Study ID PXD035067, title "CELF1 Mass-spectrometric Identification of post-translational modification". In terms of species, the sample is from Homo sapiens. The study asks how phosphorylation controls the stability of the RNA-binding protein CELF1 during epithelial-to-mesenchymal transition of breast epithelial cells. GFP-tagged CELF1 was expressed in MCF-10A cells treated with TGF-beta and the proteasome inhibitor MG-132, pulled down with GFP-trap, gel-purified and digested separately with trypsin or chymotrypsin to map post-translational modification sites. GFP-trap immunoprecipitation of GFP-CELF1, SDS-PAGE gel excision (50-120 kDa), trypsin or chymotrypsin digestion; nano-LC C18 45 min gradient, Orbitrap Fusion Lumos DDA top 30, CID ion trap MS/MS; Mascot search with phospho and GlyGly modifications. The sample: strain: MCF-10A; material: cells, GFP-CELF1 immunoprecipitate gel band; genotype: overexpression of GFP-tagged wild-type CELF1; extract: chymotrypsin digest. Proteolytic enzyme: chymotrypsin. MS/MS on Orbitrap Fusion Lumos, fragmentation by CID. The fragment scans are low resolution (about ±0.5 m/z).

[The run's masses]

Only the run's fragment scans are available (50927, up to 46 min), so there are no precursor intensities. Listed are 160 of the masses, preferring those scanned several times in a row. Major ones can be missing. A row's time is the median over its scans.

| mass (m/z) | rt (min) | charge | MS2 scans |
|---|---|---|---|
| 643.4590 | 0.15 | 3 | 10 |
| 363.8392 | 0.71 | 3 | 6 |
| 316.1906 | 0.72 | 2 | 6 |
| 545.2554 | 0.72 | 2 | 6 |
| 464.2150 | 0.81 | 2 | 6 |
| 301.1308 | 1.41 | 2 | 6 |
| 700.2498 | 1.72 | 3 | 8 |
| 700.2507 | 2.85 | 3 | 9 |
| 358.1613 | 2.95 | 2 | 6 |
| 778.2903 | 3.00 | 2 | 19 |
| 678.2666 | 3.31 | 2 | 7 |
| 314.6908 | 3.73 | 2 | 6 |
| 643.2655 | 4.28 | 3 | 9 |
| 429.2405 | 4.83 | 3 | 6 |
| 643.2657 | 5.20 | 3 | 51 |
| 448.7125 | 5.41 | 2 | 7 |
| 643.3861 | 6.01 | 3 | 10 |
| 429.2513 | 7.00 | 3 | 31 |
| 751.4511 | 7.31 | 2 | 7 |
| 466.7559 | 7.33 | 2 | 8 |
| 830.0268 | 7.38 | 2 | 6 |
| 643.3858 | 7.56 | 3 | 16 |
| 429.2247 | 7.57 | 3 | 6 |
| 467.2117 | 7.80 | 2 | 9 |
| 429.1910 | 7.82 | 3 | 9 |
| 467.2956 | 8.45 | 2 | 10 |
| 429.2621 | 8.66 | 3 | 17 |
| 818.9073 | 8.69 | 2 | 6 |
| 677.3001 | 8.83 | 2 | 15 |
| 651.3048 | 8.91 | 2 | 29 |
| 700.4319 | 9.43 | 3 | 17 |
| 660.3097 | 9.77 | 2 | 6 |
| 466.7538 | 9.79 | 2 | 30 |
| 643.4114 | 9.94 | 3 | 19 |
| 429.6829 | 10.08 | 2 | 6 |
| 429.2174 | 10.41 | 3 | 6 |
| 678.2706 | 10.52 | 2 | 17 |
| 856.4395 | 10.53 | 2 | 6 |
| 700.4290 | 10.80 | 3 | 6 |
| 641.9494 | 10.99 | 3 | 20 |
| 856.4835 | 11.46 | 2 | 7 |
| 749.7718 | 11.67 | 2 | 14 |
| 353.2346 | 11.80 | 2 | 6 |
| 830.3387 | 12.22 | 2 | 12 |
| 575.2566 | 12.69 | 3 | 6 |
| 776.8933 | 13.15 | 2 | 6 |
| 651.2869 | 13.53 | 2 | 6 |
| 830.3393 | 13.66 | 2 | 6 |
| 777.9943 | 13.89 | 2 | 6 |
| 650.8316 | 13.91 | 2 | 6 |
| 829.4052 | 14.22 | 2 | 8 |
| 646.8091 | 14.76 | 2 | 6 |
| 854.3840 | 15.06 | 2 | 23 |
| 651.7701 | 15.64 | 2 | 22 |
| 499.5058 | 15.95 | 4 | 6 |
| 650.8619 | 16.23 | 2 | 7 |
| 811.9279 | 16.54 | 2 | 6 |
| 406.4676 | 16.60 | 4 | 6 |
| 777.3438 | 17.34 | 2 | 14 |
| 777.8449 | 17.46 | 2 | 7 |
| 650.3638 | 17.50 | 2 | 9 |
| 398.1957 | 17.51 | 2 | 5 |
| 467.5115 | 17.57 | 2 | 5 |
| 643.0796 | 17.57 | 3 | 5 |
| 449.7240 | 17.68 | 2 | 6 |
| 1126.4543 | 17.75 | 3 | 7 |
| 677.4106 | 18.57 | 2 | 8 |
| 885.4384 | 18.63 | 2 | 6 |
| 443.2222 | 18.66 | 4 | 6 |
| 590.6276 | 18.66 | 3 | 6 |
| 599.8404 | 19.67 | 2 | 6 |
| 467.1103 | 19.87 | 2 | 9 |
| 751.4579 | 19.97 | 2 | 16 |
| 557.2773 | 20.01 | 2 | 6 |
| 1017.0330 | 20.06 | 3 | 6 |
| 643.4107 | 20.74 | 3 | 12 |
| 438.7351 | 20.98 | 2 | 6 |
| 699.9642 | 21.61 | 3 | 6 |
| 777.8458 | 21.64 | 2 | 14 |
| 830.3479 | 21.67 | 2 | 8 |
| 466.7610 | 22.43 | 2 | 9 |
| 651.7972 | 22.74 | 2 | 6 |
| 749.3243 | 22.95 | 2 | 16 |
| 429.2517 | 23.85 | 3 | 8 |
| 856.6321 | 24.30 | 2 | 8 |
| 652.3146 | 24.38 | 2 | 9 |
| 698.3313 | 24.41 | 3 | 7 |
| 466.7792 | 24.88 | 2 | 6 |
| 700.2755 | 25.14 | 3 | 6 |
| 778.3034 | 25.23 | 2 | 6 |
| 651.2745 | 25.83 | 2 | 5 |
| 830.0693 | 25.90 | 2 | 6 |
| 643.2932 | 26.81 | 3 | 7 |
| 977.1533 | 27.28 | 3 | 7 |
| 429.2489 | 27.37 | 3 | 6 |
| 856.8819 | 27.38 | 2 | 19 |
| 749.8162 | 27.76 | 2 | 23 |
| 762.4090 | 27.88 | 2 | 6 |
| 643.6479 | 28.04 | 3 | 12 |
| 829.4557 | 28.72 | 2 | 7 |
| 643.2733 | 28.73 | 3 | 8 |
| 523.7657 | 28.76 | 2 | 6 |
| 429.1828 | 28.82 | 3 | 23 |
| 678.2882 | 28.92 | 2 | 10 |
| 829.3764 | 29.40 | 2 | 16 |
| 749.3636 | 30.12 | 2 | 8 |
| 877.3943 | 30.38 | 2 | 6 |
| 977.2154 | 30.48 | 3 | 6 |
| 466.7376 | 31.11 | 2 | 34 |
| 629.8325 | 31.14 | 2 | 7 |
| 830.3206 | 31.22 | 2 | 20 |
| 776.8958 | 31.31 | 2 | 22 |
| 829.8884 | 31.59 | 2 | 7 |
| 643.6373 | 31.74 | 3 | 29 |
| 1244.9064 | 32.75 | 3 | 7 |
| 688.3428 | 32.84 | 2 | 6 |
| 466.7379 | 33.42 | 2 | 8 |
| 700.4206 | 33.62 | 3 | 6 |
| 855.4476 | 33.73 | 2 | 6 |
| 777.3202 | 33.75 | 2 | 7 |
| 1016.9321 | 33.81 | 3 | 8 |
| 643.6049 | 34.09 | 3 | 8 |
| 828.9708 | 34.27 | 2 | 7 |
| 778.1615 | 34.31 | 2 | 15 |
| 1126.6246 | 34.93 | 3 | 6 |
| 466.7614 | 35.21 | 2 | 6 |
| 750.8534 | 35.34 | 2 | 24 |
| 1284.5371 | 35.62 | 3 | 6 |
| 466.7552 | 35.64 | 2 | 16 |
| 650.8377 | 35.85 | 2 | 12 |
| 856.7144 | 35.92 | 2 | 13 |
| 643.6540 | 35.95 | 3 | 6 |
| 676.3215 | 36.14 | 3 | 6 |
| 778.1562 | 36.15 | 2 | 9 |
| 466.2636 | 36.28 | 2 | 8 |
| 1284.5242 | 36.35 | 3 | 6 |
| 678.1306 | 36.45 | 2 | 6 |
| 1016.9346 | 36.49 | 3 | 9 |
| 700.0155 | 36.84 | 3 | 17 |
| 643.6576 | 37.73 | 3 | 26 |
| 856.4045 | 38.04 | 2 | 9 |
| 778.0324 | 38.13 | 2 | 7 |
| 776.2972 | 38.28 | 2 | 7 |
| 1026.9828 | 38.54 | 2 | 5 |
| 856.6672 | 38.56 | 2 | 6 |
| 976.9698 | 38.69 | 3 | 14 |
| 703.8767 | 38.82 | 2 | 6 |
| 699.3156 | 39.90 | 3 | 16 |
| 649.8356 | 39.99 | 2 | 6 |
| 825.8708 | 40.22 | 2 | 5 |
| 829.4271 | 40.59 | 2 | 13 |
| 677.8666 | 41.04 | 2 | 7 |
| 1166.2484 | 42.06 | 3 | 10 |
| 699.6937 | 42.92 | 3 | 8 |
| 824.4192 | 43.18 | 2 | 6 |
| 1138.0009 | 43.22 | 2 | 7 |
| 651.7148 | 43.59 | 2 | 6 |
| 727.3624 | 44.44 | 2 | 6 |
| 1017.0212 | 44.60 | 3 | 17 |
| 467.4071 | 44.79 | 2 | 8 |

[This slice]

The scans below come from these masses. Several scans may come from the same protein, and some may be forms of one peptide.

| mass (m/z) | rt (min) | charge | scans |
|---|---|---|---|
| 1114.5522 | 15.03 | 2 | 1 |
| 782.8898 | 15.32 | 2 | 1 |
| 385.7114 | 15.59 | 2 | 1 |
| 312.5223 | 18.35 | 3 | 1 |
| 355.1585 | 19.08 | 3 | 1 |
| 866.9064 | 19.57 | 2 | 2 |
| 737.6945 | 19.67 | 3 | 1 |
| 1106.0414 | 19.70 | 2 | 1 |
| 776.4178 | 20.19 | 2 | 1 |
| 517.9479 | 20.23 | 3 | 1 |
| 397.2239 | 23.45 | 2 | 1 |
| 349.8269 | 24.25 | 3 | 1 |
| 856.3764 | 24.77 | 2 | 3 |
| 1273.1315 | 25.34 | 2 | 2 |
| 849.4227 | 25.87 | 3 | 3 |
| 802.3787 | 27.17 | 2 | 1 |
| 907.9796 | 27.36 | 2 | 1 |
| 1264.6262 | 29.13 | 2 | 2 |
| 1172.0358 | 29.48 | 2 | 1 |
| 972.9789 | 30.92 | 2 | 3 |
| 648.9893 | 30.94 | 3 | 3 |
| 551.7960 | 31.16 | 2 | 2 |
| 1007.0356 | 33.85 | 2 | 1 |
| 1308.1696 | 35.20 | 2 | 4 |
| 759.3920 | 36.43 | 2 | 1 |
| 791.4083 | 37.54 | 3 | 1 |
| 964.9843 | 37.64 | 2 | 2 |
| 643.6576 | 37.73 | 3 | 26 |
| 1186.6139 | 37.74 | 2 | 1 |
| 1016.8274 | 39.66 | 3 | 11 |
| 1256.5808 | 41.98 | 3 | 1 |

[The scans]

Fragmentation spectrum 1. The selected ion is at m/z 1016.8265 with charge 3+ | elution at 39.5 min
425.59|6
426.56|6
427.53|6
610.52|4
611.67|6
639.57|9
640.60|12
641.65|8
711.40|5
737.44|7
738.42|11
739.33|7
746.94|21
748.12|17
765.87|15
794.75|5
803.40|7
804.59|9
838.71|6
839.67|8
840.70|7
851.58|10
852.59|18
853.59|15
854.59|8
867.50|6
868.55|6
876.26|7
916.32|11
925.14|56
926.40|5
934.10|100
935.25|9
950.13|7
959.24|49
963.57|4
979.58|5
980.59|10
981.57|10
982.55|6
Potential peptides: no confident match

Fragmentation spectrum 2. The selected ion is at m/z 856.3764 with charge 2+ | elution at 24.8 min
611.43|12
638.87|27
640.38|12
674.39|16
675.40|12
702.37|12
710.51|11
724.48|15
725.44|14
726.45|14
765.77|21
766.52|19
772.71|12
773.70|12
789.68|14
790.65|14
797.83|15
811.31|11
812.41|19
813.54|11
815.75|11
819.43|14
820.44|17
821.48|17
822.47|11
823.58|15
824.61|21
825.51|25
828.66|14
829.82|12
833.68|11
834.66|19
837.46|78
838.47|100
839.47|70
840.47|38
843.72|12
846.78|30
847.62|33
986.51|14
Potential peptides: not identified

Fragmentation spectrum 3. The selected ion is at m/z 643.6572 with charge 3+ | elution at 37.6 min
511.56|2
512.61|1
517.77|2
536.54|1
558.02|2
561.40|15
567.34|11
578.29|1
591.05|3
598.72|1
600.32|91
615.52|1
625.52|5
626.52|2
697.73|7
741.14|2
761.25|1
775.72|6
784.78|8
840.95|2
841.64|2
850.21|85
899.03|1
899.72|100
Potential peptides:
1. KGETKAFYPEEISSMVL | 90%
Protein: Heat shock 70 kDa protein 1A (HSPA1A, P0DMV8)
Fragment assignments: 697.73 (b12^2+), 741.14 (b13^2+), 784.78 (b14^2+), 850.21 (b15^2+), 899.72 (b16^2+), 600.32 (b16^3+), 840.95 (b15-H2O^2+), 561.40 (b15-NH3^3+ or b15-H2O^3+), 567.34 (b10-H2O^2+ or b15^3+)

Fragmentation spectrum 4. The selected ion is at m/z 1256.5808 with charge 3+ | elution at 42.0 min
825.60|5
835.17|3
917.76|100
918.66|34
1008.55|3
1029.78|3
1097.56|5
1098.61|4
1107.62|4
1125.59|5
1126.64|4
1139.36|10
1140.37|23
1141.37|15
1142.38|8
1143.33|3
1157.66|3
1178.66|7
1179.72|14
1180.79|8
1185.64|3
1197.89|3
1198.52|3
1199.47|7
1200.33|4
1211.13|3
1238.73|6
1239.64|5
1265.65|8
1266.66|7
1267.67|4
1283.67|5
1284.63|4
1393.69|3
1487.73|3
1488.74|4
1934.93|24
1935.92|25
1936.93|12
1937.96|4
Potential peptides: no reliable match

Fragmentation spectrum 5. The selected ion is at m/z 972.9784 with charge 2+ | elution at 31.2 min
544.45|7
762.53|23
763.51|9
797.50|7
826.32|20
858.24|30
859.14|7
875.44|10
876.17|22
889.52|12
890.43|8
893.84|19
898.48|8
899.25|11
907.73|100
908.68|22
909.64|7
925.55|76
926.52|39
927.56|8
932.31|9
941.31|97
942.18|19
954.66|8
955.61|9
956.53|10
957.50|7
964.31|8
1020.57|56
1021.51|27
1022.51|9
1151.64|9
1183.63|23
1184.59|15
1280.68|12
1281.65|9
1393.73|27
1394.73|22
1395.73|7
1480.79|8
Potential peptides:
1. KGETKAFYPEEISSM[+15.9949]VL | 99%
Protein: Heat shock 70 kDa protein 1A (HSPA1A, P0DMV8)
Fragment assignments: 1020.57 (y9), 1183.63 (y10), 544.45 (b5), 762.53 (b7), 925.55 (b8), 1151.64 (b10), 1280.68 (b11), 1393.73 (b12), 1480.79 (b13), 858.24 (b15^2+), 907.73 (b16^2+), 898.48 (b16-H2O^2+), 964.31 (p-H2O^2+), 763.51 (b7 M+1), 926.52 (b8 M+1), 1021.51 (y9 M+1), 1184.59 (y10 M+1), 1281.65 (b11 M+1), 1394.73 (b12 M+1)

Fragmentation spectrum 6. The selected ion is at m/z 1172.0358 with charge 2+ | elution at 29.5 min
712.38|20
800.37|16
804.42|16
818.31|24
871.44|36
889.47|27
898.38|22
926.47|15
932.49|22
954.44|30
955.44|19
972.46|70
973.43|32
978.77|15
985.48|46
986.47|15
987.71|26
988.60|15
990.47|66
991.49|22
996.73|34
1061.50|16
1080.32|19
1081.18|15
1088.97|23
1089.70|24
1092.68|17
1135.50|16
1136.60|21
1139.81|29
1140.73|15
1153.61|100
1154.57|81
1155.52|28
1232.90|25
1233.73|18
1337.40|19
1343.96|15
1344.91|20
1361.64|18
Potential peptides:
1. LNKM[+15.9949]TEAQEDGQSTSELIGQF selected as M+1 | 75%
Protein: Endoplasmin (HSP90B1, P14625), if the peptide is right
Fragment assignments: 804.42 (b7), 932.49 (b8), 1061.50 (b9), 1361.64 (b12), 996.73 (b18^2+)

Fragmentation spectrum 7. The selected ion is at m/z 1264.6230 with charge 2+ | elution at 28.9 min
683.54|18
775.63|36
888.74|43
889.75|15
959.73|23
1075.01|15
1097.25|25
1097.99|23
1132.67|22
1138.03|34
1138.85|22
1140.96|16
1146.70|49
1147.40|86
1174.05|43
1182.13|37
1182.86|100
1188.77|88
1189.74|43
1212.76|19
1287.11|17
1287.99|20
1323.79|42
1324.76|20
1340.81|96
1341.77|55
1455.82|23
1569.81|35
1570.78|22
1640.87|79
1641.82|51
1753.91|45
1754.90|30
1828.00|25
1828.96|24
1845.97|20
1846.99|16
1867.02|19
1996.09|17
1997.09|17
Potential peptides:
1. [-17.0265]-QHGKVEIIANDQGNRTTPSYVAF | 99%
Protein: Heat shock 70 kDa protein 1A (HSPA1A, P0DMV8) (or a close relative)
Fragment assignments: 683.54 (y6), 1212.76 (y11), 1340.81 (y12), 1455.82 (y13), 1569.81 (y14), 1640.87 (y15), 1753.91 (y16), 1867.02 (y17), 1996.09 (y18), 1140.96 (y21^2+), 775.63 (b7), 888.74 (b8), 959.73 (b9), 1188.77 (b11), 1845.97 (b17), 1097.25 (b20^2+), 1146.70 (b21^2+), 1182.13 (b22^2+), 1828.00 (b17-H2O), 889.75 (b8 M+1), 1189.74 (b11 M+1), 1341.77 (y12 M+1), 1570.78 (y14 M+1), 1641.82 (y15 M+1), 1754.90 (y16 M+1), 1828.96 (b17-H2O M+1), 1846.99 (b17 M+1), 1997.09 (y18 M+1)

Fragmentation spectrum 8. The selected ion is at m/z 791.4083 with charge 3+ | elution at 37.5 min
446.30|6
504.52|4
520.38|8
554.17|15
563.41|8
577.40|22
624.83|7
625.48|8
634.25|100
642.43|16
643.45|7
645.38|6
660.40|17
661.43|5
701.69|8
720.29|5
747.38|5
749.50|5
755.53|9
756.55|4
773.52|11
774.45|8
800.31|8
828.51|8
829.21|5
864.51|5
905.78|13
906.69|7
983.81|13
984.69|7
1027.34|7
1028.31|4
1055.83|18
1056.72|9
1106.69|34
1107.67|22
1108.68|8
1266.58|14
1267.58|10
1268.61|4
Potential peptides:
1. VPRAILVDLEPGTM[+15.9949]DSVRSGPF | 85%
Protein: Tubulin beta chain (TUBB, P07437) (or a close relative)
Fragment assignments: 563.41 (y5), 1266.58 (y12), 634.25 (y12^2+), 1106.69 (b10), 554.17 (b10^2+), 905.78 (b17^2+), 983.81 (b18^2+), 1027.34 (b19^2+), 1055.83 (b20^2+), 645.38 (y6-NH3), 624.83 (y12-H2O^2+), 520.38 (b5-NH3), 1107.67 (b10 M+1), 1267.58 (y12 M+1)

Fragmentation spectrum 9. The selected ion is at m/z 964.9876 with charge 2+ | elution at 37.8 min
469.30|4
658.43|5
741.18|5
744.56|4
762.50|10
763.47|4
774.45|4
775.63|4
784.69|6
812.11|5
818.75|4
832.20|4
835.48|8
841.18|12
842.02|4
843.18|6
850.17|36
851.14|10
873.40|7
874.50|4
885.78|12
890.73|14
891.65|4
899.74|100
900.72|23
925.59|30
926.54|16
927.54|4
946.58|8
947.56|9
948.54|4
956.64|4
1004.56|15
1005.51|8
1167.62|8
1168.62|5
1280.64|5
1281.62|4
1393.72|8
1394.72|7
Against scan 5, the neutral mass is about 15.98 Da lighter. Shared peaks include scan 5's b7, b8, b11 and b12. Moved by the same mass, divided by the ion's charge: scan 5's b15^2+ to 850.17, b16^2+ to 899.74, y9 to 1004.56, y10 to 1167.62.
Potential peptides:
1. KGETKAFYPEEISSMVL | 90%
Protein: Heat shock 70 kDa protein 1A (HSPA1A, P0DMV8)
Fragment assignments: 1004.56 (y9), 1167.62 (y10), 762.50 (b7), 925.59 (b8), 1280.64 (b11), 1393.72 (b12), 850.17 (b15^2+), 899.74 (b16^2+), 744.56 (b7-H2O), 841.18 (b15-H2O^2+), 890.73 (b16-H2O^2+), 763.47 (b7 M+1), 926.54 (b8 M+1), 1168.62 (y10 M+1), 1281.62 (b11 M+1), 1394.72 (b12 M+1)

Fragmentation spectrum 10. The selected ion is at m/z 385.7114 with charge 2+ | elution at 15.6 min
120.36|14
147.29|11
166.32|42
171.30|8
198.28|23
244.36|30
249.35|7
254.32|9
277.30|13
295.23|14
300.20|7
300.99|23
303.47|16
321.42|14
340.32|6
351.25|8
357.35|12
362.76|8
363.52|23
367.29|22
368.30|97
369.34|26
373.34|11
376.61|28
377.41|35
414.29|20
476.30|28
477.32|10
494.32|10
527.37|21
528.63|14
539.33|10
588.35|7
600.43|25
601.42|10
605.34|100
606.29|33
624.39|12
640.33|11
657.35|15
Potential peptides:
1. LGTVPHF | 60%
2. YIHIPGA | 20%
Protein: Isoform 5 of Synaptotagmin-like protein 2 (SYTL2, Q9HCH5-7) (or a close relative), if the peptide is right
Fragment assignments (top candidate): 166.32 (y1), 600.43 (y5), 300.99 (y5^2+), 657.35 (y6), 171.30 (b2), 605.34 (b6), 254.32 (b3-H2O), 588.35 (b6-NH3), 244.36 (a3), 303.47 (y2 or b6^2+), 120.36 (immonium F), 601.42 (y5 M+1), 606.29 (b6 M+1)

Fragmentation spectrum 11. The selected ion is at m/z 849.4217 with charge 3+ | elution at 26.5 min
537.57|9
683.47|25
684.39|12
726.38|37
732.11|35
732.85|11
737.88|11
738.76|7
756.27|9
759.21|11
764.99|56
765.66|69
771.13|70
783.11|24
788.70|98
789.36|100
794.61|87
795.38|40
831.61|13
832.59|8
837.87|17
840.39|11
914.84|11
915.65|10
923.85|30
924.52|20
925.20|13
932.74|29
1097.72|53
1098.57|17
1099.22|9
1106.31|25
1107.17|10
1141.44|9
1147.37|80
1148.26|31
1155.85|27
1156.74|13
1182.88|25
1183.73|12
Potential peptides:
1. QHGKVEIIANDQGN[+0.9840]RTTPSYVAF | 50%
2. QHGKVEIIAN[+0.9840]DQGNRTTPSYVAF | 15%
Protein: Heat shock 70 kDa protein 1A (HSPA1A, P0DMV8) (or a close relative), if the peptide is right
Fragment assignments (top candidate): 683.47 (y6), 1141.44 (y21^2+), 831.61 (b15^2+), 932.74 (b17^2+), 1106.31 (b20^2+), 737.88 (b20^3+), 1155.85 (b21^2+), 771.13 (b21^3+), 794.61 (b22^3+), 684.39 (y6 M+1)

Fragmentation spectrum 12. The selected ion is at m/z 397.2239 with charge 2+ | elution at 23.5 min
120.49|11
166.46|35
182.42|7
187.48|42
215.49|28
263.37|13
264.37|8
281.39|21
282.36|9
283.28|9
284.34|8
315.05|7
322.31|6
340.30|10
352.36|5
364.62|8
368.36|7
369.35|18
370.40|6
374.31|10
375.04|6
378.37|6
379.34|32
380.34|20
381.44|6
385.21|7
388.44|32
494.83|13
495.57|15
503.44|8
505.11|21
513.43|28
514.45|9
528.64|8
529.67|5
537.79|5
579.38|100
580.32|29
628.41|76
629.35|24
Potential peptides:
1. TIKVADF | 65%
Fragment assignments: 166.46 (y1), 281.39 (y2), 352.36 (y3), 579.38 (y5), 215.49 (b2), 513.43 (b5), 628.41 (b6), 495.57 (b5-H2O), 187.48 (a2), 388.44 (p-H2O^2+), 514.45 (b5 M+1), 580.32 (y5 M+1), 629.35 (b6 M+1)

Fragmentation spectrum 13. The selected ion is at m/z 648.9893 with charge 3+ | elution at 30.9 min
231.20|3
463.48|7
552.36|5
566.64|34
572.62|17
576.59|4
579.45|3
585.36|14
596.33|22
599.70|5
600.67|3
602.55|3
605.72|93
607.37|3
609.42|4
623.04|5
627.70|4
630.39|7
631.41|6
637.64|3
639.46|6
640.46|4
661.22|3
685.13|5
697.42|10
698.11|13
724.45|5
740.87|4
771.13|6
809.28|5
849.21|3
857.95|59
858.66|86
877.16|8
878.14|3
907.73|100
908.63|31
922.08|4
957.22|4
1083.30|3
Relative to scan 3, this peptide measures about 16.00 Da heavier. The peaks in common include that scan's b12^2+ and b13^2+. Shifted by that mass, divided by the ion's charge: scan 3's b15^2+ to 857.95, b16^2+ to 907.73, b16^3+ to 605.72.
Potential peptides:
1. KGETKAFYPEEISSM[+15.9949]VL | 99%
Protein: Heat shock 70 kDa protein 1A (HSPA1A, P0DMV8)
Fragment assignments: 231.20 (y2), 552.36 (y5), 463.48 (b8^2+), 576.59 (b10^2+), 697.42 (b12^2+), 740.87 (b13^2+), 857.95 (b15^2+), 572.62 (b15^3+), 907.73 (b16^2+), 605.72 (b16^3+)

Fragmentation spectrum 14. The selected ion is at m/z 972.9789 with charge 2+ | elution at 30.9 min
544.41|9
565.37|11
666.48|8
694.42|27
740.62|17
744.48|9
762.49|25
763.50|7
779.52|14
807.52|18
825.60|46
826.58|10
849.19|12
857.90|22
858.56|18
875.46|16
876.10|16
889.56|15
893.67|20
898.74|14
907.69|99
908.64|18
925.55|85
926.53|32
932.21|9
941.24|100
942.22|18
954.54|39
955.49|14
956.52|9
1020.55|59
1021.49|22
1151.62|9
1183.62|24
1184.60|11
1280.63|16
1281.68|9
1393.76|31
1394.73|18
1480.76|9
Same precursor as scan 5 and at about the same time. Recurring here: that scan's b8, b10, b11, b12, b13, b16^2+, y9 and y10.
Potential peptides:
1. KGETKAFYPEEISSM[+15.9949]VL | 99%
Protein: Heat shock 70 kDa protein 1A (HSPA1A, P0DMV8)
Fragment assignments: 1020.55 (y9), 1183.62 (y10), 544.41 (b5), 762.49 (b7), 925.55 (b8), 1151.62 (b10), 1280.63 (b11), 1393.76 (b12), 1480.76 (b13), 907.69 (b16^2+), 744.48 (b7-H2O), 763.50 (b7 M+1), 926.53 (b8 M+1), 1021.49 (y9 M+1), 1184.60 (y10 M+1), 1281.68 (b11 M+1), 1394.73 (b12 M+1)

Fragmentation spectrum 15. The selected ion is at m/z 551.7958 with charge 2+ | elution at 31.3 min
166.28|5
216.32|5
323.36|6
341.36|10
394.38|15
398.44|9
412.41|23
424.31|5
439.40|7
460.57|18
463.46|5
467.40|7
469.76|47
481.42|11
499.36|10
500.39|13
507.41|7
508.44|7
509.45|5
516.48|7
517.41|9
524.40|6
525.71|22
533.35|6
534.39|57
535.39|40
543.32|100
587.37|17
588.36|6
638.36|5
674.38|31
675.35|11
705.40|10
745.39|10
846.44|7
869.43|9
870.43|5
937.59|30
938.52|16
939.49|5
Potential peptides: unidentified

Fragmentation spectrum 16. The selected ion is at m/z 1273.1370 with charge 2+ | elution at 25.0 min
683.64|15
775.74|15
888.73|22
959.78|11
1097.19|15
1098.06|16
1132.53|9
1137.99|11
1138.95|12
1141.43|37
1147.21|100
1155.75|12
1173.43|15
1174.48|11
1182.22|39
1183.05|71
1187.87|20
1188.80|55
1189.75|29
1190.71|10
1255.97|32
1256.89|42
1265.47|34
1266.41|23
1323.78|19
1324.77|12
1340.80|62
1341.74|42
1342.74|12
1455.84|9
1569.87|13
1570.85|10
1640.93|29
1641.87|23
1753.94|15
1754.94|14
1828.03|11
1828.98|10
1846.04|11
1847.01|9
Compared with scan 7, this peptide measures about 17.03 Da heavier. The peaks in common include that scan's y6, y12, y13, y14, y15 and y16.
Potential peptides:
1. QHGKVEIIANDQGNRTTPSYVAF | 90%
Protein: Heat shock 70 kDa protein 1A (HSPA1A, P0DMV8) (or a close relative)
Fragment assignments: 683.64 (y6), 1155.75 (y10), 1340.80 (y12), 1455.84 (y13), 1569.87 (y14), 1640.93 (y15), 1753.94 (y16), 1323.78 (y12-NH3), 888.73 (b8-NH3), 959.78 (b9-NH3), 1846.04 (b17-NH3), 1324.77 (y12-NH3 M+1), 1341.74 (y12 M+1), 1570.85 (y14 M+1), 1641.87 (y15 M+1), 1754.94 (y16 M+1), 1847.01 (b17-NH3 M+1)

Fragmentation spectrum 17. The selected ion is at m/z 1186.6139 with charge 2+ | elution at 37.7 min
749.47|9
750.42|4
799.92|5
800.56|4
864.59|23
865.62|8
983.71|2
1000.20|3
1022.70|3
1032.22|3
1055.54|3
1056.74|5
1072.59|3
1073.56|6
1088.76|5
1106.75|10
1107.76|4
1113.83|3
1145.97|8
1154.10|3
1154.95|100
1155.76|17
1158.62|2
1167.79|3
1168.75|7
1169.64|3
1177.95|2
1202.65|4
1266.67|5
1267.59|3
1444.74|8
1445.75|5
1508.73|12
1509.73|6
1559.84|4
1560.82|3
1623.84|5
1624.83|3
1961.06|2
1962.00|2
Potential peptides:
1. VPRAILVDLEPGTM[+15.9949]DSVRSGPF | 90%
Protein: Tubulin beta chain (TUBB, P07437) (or a close relative)
Fragment assignments: 749.47 (y7), 1266.67 (y12), 1508.73 (y14), 864.59 (b8), 1106.75 (b10), 750.42 (y7 M+1), 865.62 (b8 M+1), 1107.76 (b10 M+1), 1267.59 (y12 M+1), 1509.73 (y14 M+1)

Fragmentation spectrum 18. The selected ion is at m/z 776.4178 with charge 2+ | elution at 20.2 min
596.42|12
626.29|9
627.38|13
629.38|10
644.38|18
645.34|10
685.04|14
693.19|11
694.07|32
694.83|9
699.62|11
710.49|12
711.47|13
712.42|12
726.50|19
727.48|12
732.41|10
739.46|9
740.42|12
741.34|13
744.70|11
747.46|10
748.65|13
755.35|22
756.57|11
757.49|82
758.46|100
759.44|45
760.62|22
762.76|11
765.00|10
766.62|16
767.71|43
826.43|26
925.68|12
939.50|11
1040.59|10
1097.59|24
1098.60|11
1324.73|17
Potential peptides:
1. VKNLGTIAKSGTSEF | 99%
Protein: Endoplasmin (HSP90B1, P14625)
Fragment assignments: 627.38 (y6), 755.35 (y7), 826.43 (y8), 939.50 (y9), 1040.59 (y10), 1097.59 (y11), 1324.73 (y13), 726.50 (b7), 925.68 (b9), 694.07 (b14^2+), 596.42 (b6-NH3), 767.71 (p-H2O^2+), 1098.60 (y11 M+1)

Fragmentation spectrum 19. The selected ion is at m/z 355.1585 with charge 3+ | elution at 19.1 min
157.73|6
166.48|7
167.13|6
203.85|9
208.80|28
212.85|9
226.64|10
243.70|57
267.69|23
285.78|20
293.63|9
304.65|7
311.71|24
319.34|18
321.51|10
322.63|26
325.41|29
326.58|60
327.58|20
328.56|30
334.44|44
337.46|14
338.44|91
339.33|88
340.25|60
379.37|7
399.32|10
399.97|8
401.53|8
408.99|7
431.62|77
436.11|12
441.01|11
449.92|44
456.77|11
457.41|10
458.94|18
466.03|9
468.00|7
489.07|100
Potential peptides:
1. SDM[+15.9949]KHWPF | 95%
Protein: Heat shock 70 kDa protein 1A (HSPA1A, P0DMV8) (or a close relative)
Fragment assignments: 293.63 (y4^2+), 431.62 (y6^2+), 489.07 (y7^2+), 449.92 (b7^2+)

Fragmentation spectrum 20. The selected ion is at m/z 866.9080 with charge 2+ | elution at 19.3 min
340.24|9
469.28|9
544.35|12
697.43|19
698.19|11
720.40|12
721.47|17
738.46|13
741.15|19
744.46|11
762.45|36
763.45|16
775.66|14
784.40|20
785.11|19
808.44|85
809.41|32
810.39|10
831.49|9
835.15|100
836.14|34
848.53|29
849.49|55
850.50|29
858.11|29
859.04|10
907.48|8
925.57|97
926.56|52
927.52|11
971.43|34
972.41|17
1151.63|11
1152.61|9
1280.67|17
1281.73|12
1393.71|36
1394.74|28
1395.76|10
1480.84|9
Relative to scan 5, the neutral mass is about 212.14 Da lighter. The peaks in common include scan 5's b5, b7, b8, b10, b11, b12 and b13. Shifted by that mass: that scan's y9 to 808.44 (y7 here), y10 to 971.43 (y8 here).
Potential peptides:
1. KGETKAFYPEEISSM[+15.9949] | 99%
Protein: Heat shock 70 kDa protein 1A (HSPA1A, P0DMV8)
Fragment assignments: 340.24 (y3), 808.44 (y7), 971.43 (y8), 544.35 (b5), 762.45 (b7), 925.57 (b8), 1151.63 (b10), 1280.67 (b11), 1393.71 (b12), 697.43 (b12^2+), 1480.84 (b13), 741.15 (b13^2+), 784.40 (b14^2+), 744.46 (b7-H2O), 907.48 (b8-H2O), 858.11 (p-H2O^2+), 763.45 (b7 M+1), 809.41 (y7 M+1), 926.56 (b8 M+1), 972.41 (y8 M+1), 1152.61 (b10 M+1), 1281.73 (b11 M+1), 1394.74 (b12 M+1)

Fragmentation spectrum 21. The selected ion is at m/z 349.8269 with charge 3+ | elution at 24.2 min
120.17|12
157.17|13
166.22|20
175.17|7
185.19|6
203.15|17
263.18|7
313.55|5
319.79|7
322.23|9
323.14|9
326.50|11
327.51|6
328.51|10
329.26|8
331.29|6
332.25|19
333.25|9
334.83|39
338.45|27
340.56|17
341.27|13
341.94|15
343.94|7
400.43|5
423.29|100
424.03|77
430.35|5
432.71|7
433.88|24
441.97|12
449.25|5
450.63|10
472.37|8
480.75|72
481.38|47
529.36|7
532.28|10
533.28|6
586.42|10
Against scan 19, the neutral mass is about 15.99 Da lighter. Moved by the same mass, divided by the ion's charge: that scan's b7^2+ to 441.97, y6^2+ to 423.29, y7^2+ to 480.75.
Potential peptides:
1. SDMKHWPF | 99%
Protein: Heat shock 70 kDa protein 1A (HSPA1A, P0DMV8) (or a close relative)
Fragment assignments: 166.22 (y1), 263.18 (y2), 449.25 (y3), 586.42 (y4), 423.29 (y6^2+), 480.75 (y7^2+), 203.15 (b2), 441.97 (b7^2+), 185.19 (b2-H2O), 175.17 (a2), 120.17 (immonium F)

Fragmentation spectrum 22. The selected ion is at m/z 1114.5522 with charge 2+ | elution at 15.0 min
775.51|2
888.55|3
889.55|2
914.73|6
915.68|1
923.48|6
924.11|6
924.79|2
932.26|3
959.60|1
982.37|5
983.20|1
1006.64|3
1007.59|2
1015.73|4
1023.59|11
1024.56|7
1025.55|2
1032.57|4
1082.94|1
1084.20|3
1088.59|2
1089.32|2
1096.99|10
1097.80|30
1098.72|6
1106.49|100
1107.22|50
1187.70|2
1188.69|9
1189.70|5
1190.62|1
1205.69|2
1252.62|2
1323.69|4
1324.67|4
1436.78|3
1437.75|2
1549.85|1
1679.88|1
Compared with scan 16, this peptide measures about 317.17 Da lighter. Moved by the same mass: that scan's y12 to 1023.59 (y9 here), y15 to 1323.69 (y12 here), y16 to 1436.78 (y13 here).
Potential peptides:
1. QHGKVEIIANDQGNRTTPSY | 90%
Protein: Heat shock 70 kDa protein 1A (HSPA1A, P0DMV8) (or a close relative)
Fragment assignments: 1023.59 (y9), 1323.69 (y12), 1436.78 (y13), 982.37 (y18^2+), 1205.69 (b11), 932.26 (b17^2+), 1006.64 (y9-NH3), 888.55 (b8-NH3), 1187.70 (b11-H2O), 1188.69 (b11-NH3), 1106.49 (p-NH3^2+), 889.55 (b8-NH3 M+1), 1007.59 (y9-NH3 M+1), 1024.56 (y9 M+1), 1189.70 (b11-NH3 M+1), 1324.67 (y12 M+1), 1437.75 (y13 M+1)

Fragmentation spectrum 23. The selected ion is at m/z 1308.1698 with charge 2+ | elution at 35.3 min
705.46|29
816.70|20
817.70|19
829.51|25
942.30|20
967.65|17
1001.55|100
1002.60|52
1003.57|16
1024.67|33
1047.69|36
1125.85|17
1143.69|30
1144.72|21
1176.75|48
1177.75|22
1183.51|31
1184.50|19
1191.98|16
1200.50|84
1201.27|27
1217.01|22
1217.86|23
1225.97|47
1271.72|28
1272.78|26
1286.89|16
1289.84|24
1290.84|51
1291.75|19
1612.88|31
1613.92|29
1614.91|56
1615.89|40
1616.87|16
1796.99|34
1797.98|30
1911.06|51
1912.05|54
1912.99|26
Potential peptides:
1. TDTERLIGDAAKNQVALNPQNTVF | 90%
Protein: Heat shock 70 kDa protein 1A (HSPA1A, P0DMV8)
Fragment assignments: 705.46 (y6), 1003.57 (y9), 1614.91 (y15), 1200.50 (y22^2+), 829.51 (b7), 1001.55 (b9), 1143.69 (b11), 1271.72 (b12), 1612.88 (b15), 1796.99 (b17), 1911.06 (b18), 1125.85 (b21^2+), 1225.97 (b23^2+), 1002.60 (b9 M+1), 1144.72 (b11 M+1), 1272.78 (b12 M+1), 1613.92 (b15 M+1), 1615.89 (y15 M+1), 1797.98 (b17 M+1), 1912.05 (b18 M+1)

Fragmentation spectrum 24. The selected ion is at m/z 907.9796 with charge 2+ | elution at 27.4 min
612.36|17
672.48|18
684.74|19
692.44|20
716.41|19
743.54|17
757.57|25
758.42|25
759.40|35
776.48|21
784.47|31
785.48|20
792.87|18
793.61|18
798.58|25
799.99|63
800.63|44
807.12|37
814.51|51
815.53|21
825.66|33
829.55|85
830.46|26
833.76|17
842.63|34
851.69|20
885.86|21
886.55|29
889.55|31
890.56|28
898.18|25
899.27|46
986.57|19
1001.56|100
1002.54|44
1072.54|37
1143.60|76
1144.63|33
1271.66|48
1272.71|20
Relative to scan 23, the neutral mass is about 800.38 Da lighter. Shared peaks include that scan's b7, b9, b11 and b12. Moved by the same mass, divided by the ion's charge: scan 23's y15 to 814.51 (y8 here), y22^2+ to 799.99 (y15^2+ here).
Potential peptides:
1. TDTERLIGDAAKNQVAL | 99%
Protein: Heat shock 70 kDa protein 1A (HSPA1A, P0DMV8)
Fragment assignments: 672.48 (y6), 743.54 (y7), 814.51 (y8), 986.57 (y10), 799.99 (y15^2+), 716.41 (b6), 829.55 (b7), 886.55 (b8), 1001.56 (b9), 1072.54 (b10), 1143.60 (b11), 1271.66 (b12), 757.57 (b14^2+), 807.12 (b15^2+), 842.63 (b16^2+), 899.27 (p-H2O^2+), 815.53 (y8 M+1), 830.46 (b7 M+1), 1002.54 (b9 M+1), 1144.63 (b11 M+1), 1272.71 (b12 M+1)

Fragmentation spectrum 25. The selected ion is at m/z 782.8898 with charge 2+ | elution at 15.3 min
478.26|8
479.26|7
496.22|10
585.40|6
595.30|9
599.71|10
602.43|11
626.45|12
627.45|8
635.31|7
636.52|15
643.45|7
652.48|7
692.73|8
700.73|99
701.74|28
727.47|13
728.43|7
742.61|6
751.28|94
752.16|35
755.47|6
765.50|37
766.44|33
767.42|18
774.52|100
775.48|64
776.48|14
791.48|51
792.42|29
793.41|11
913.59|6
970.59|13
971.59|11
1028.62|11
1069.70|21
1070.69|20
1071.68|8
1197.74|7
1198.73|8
Potential peptides:
1. IGRKFGDPVVQSDM[+15.9949] | 90%
Protein: Heat shock 70 kDa protein 1A (HSPA1A, P0DMV8)
Fragment assignments: 496.22 (y4), 595.30 (y5), 791.48 (y7), 602.43 (b5), 970.59 (b9), 1069.70 (b10), 1197.74 (b11), 700.73 (b13^2+), 478.26 (y4-H2O), 585.40 (b5-NH3), 792.42 (y7 M+1)

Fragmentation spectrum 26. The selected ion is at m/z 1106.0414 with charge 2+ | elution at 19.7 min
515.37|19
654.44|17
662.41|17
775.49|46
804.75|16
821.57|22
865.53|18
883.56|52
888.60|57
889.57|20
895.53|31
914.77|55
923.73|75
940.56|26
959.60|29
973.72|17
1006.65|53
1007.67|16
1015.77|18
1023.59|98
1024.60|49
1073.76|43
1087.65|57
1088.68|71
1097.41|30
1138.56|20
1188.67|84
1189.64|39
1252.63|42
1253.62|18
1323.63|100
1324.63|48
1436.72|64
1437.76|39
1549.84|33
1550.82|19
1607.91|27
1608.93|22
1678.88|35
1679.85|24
Compared with scan 22, the neutral mass is about 17.02 Da lighter. The peaks in common include that scan's y9, y12 and y13. Moved by the same mass, divided by the ion's charge: scan 22's b11 to 1188.67, b17^2+ to 923.73.
Potential peptides:
1. [-17.0265]-QHGKVEIIANDQGNRTTPSY | 99%
Protein: Heat shock 70 kDa protein 1A (HSPA1A, P0DMV8) (or a close relative)
Fragment assignments: 895.53 (y8), 1023.59 (y9), 1138.56 (y10), 1252.63 (y11), 1323.63 (y12), 1436.72 (y13), 1549.84 (y14), 1678.88 (y15), 662.41 (b6), 775.49 (b7), 888.60 (b8), 959.60 (b9), 1073.76 (b10), 1188.67 (b11), 923.73 (b17^2+), 1015.77 (b19^2+), 515.37 (b5-H2O), 1097.41 (p-H2O^2+), 889.57 (b8 M+1), 1024.60 (y9 M+1), 1189.64 (b11 M+1), 1253.62 (y11 M+1), 1324.63 (y12 M+1), 1437.76 (y13 M+1), 1550.82 (y14 M+1), 1679.85 (y15 M+1)

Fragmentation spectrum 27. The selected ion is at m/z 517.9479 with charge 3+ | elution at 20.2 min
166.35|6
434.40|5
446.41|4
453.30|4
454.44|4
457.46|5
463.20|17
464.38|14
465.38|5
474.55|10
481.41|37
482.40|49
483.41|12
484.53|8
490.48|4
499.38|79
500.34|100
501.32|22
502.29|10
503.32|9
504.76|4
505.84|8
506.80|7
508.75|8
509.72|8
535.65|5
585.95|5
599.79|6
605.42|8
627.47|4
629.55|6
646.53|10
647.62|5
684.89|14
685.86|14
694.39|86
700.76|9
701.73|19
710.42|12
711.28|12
Potential peptides:
1. VKNLGTIAKSGTSEF | 90%
Protein: Endoplasmin (HSP90B1, P14625)
Fragment assignments: 585.95 (b12^2+), 629.55 (b13^2+), 684.89 (b14-H2O^2+), 463.20 (b9^2+ or b14^3+)

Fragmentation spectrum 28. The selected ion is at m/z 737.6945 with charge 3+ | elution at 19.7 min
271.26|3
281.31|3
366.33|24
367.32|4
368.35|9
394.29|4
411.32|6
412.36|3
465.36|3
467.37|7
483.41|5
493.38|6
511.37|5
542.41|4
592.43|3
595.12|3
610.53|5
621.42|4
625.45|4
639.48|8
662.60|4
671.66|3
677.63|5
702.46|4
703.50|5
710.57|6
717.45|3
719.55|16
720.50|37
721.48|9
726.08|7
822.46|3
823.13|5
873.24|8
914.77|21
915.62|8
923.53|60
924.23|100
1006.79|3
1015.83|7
Potential peptides:
1. [-17.0265]-QHGKVEIIANDQGNRTTPSY | 90%
Protein: Heat shock 70 kDa protein 1A (HSPA1A, P0DMV8) (or a close relative)
Fragment assignments: 366.33 (y3), 467.37 (y4), 822.46 (b15^2+), 873.24 (b16^2+), 923.53 (b17^2+), 914.77 (b17-H2O^2+), 367.32 (y3 M+1)

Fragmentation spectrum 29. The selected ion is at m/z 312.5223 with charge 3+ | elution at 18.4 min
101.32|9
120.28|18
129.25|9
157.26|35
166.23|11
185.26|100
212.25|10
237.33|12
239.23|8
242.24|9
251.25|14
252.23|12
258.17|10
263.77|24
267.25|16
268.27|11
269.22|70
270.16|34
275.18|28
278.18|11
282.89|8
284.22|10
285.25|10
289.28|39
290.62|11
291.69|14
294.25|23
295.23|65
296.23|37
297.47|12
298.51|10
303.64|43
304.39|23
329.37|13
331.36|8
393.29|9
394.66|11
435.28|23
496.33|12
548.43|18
Potential peptides:
1. HHIIRLF | 95%
Protein: Small ribosomal subunit protein mS39 (PTCD3, Q96EY7)
Fragment assignments: 166.23 (y1), 435.28 (y3), 548.43 (y4), 331.36 (y5^2+), 275.18 (b2), 251.25 (b4^2+), 329.37 (b5^2+), 120.28 (immonium F)

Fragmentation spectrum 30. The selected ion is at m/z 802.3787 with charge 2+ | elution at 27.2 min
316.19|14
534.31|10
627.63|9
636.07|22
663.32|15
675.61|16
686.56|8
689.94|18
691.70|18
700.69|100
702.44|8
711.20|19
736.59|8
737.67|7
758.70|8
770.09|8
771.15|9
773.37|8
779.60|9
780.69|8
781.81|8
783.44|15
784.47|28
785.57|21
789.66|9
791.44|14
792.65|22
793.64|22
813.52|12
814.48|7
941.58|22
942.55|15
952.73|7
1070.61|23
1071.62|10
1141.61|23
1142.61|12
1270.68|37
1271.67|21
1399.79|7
Potential peptides:
1. ESVAAKNLQEAEEW | 99%
Protein: Vimentin (VIM, P08670)
Fragment assignments: 534.31 (y4), 663.32 (y5), 791.44 (y6), 316.19 (b3), 813.52 (b8), 941.58 (b9), 1070.61 (b10), 1141.61 (b11), 1270.68 (b12), 1399.79 (b13), 700.69 (b13^2+), 773.37 (y6-H2O), 636.07 (b12^2+ or y11-H2O^2+), 793.64 (p-H2O^2+), 814.48 (b8 M+1), 942.55 (b9 M+1), 1071.62 (b10 M+1), 1142.61 (b11 M+1)

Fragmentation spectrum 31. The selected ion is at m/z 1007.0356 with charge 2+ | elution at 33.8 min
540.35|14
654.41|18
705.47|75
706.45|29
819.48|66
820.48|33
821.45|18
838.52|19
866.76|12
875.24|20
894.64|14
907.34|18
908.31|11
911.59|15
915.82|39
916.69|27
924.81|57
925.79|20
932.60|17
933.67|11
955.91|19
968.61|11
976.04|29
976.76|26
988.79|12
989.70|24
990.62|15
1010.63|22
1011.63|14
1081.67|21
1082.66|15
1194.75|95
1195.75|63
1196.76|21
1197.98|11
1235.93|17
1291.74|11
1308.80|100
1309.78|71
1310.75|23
Compared with scan 23, this peptide measures about 602.27 Da lighter. Shared peaks include scan 23's y6. Shifted by that mass, divided by the ion's charge: scan 23's b15 to 1010.63 (b10 here), b17 to 1194.75 (b12 here), b18 to 1308.80 (b13 here), b23^2+ to 924.81 (b18^2+ here).
Potential peptides:
1. LIGDAAKNQVALNPQNTVF | 90%
Protein: Heat shock 70 kDa protein 1A (HSPA1A, P0DMV8)
Fragment assignments: 705.47 (y6), 819.48 (y7), 932.60 (y8), 911.59 (b9), 1010.63 (b10), 1081.67 (b11), 1194.75 (b12), 1308.80 (b13), 875.24 (b17^2+), 924.81 (b18^2+), 1291.74 (b13-NH3), 706.45 (y6 M+1), 820.48 (y7 M+1), 933.67 (y8 M+1), 1011.63 (b10 M+1), 1082.66 (b11 M+1), 1195.75 (b12 M+1), 1309.78 (b13 M+1)

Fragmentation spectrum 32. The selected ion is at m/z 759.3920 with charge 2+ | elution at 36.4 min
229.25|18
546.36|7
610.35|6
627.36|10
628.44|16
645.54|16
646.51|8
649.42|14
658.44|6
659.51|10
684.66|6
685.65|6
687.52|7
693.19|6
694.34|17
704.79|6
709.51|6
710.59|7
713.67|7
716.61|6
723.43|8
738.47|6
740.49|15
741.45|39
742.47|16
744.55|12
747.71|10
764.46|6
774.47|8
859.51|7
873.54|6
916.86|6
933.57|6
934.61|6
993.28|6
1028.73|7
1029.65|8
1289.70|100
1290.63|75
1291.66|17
Potential peptides:
1. NFVKGVVDSDDLPL | 99%
Protein: Endoplasmin (HSP90B1, P14625)
Fragment assignments: 229.25 (y2), 659.51 (y6), 774.47 (y7), 873.54 (y8), 1029.65 (y10), 546.36 (b5), 645.54 (b6), 744.55 (b7), 859.51 (b8), 1289.70 (b12), 627.36 (b6-H2O), 628.44 (b6-NH3), 716.61 (a7), 646.51 (b6 M+1), 1290.63 (b12 M+1)

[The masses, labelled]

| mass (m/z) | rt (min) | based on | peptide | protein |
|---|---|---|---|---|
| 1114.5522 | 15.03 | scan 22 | QHGKVEIIANDQGNRTTPSY | HSPA1A (or a close relative) |
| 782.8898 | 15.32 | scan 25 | IGRKFGDPVVQSDM[+15.9949] | HSPA1A |
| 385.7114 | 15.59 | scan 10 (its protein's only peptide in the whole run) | LGTVPHF (uncertain) | SYTL2 (or a close relative), if the peptide is right (rests on one peptide) |
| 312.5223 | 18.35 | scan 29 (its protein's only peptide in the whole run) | HHIIRLF | PTCD3 (rests on one peptide) |
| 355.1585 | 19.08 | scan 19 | SDM[+15.9949]KHWPF | HSPA1A (or a close relative) |
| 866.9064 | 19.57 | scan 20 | KGETKAFYPEEISSM[+15.9949] | HSPA1A |
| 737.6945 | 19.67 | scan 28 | [-17.0265]-QHGKVEIIANDQGNRTTPSY | HSPA1A (or a close relative) |
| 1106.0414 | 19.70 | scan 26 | [-17.0265]-QHGKVEIIANDQGNRTTPSY | HSPA1A (or a close relative) |
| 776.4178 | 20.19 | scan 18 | VKNLGTIAKSGTSEF | HSP90B1 |
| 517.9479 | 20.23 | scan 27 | VKNLGTIAKSGTSEF | HSP90B1 |
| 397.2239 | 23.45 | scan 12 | TIKVADF (uncertain) | - |
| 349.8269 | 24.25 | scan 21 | SDMKHWPF | HSPA1A (or a close relative) |
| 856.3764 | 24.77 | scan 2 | unlabelled | - |
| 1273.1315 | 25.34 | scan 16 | QHGKVEIIANDQGNRTTPSYVAF | HSPA1A (or a close relative) |
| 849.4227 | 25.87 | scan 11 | QHGKVEIIANDQGN[+0.9840]RTTPSYVAF (only a guess) | HSPA1A (or a close relative), if the peptide is right |
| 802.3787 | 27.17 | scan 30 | ESVAAKNLQEAEEW | VIM |
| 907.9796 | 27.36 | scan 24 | TDTERLIGDAAKNQVAL | HSPA1A |
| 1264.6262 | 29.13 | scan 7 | [-17.0265]-QHGKVEIIANDQGNRTTPSYVAF | HSPA1A (or a close relative) |
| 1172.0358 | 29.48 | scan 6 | LNKM[+15.9949]TEAQEDGQSTSELIGQF selected as M+1 (uncertain) | HSP90B1, if the peptide is right |
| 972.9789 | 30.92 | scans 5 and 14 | KGETKAFYPEEISSM[+15.9949]VL | HSPA1A |
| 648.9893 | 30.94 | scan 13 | KGETKAFYPEEISSM[+15.9949]VL | HSPA1A |
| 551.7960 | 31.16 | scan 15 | unlabelled | - |
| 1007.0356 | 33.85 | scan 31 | LIGDAAKNQVALNPQNTVF | HSPA1A |
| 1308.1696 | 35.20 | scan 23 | TDTERLIGDAAKNQVALNPQNTVF | HSPA1A |
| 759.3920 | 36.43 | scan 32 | NFVKGVVDSDDLPL | HSP90B1 |
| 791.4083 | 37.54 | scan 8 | VPRAILVDLEPGTM[+15.9949]DSVRSGPF | TUBB (or a close relative) |
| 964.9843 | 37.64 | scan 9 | KGETKAFYPEEISSMVL | HSPA1A |
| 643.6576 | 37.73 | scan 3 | KGETKAFYPEEISSMVL | HSPA1A |
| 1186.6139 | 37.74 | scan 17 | VPRAILVDLEPGTM[+15.9949]DSVRSGPF | TUBB (or a close relative) |
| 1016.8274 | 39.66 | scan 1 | unlabelled | - |
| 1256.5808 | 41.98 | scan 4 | unlabelled | - |

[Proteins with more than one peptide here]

- Scans 3, 5, 7, 9, 13, 14, 16, 19, 20, 21, 22, 23, 24, 25, 26, 28 and 31: 9 peptides of Heat shock 70 kDa protein 1A (HSPA1A, P0DMV8). These scans cover residues 22-68, 74-92 and 108-124 of its 641 residues. 3 of the peptides could also come from a close relative. Scan 11 may belong here too.
- Scans 18, 27 and 32: 2 peptides of Endoplasmin (HSP90B1, P14625). These scans cover residues 160-174 and 431-444 of its 803 residues. Scan 6 may belong here too.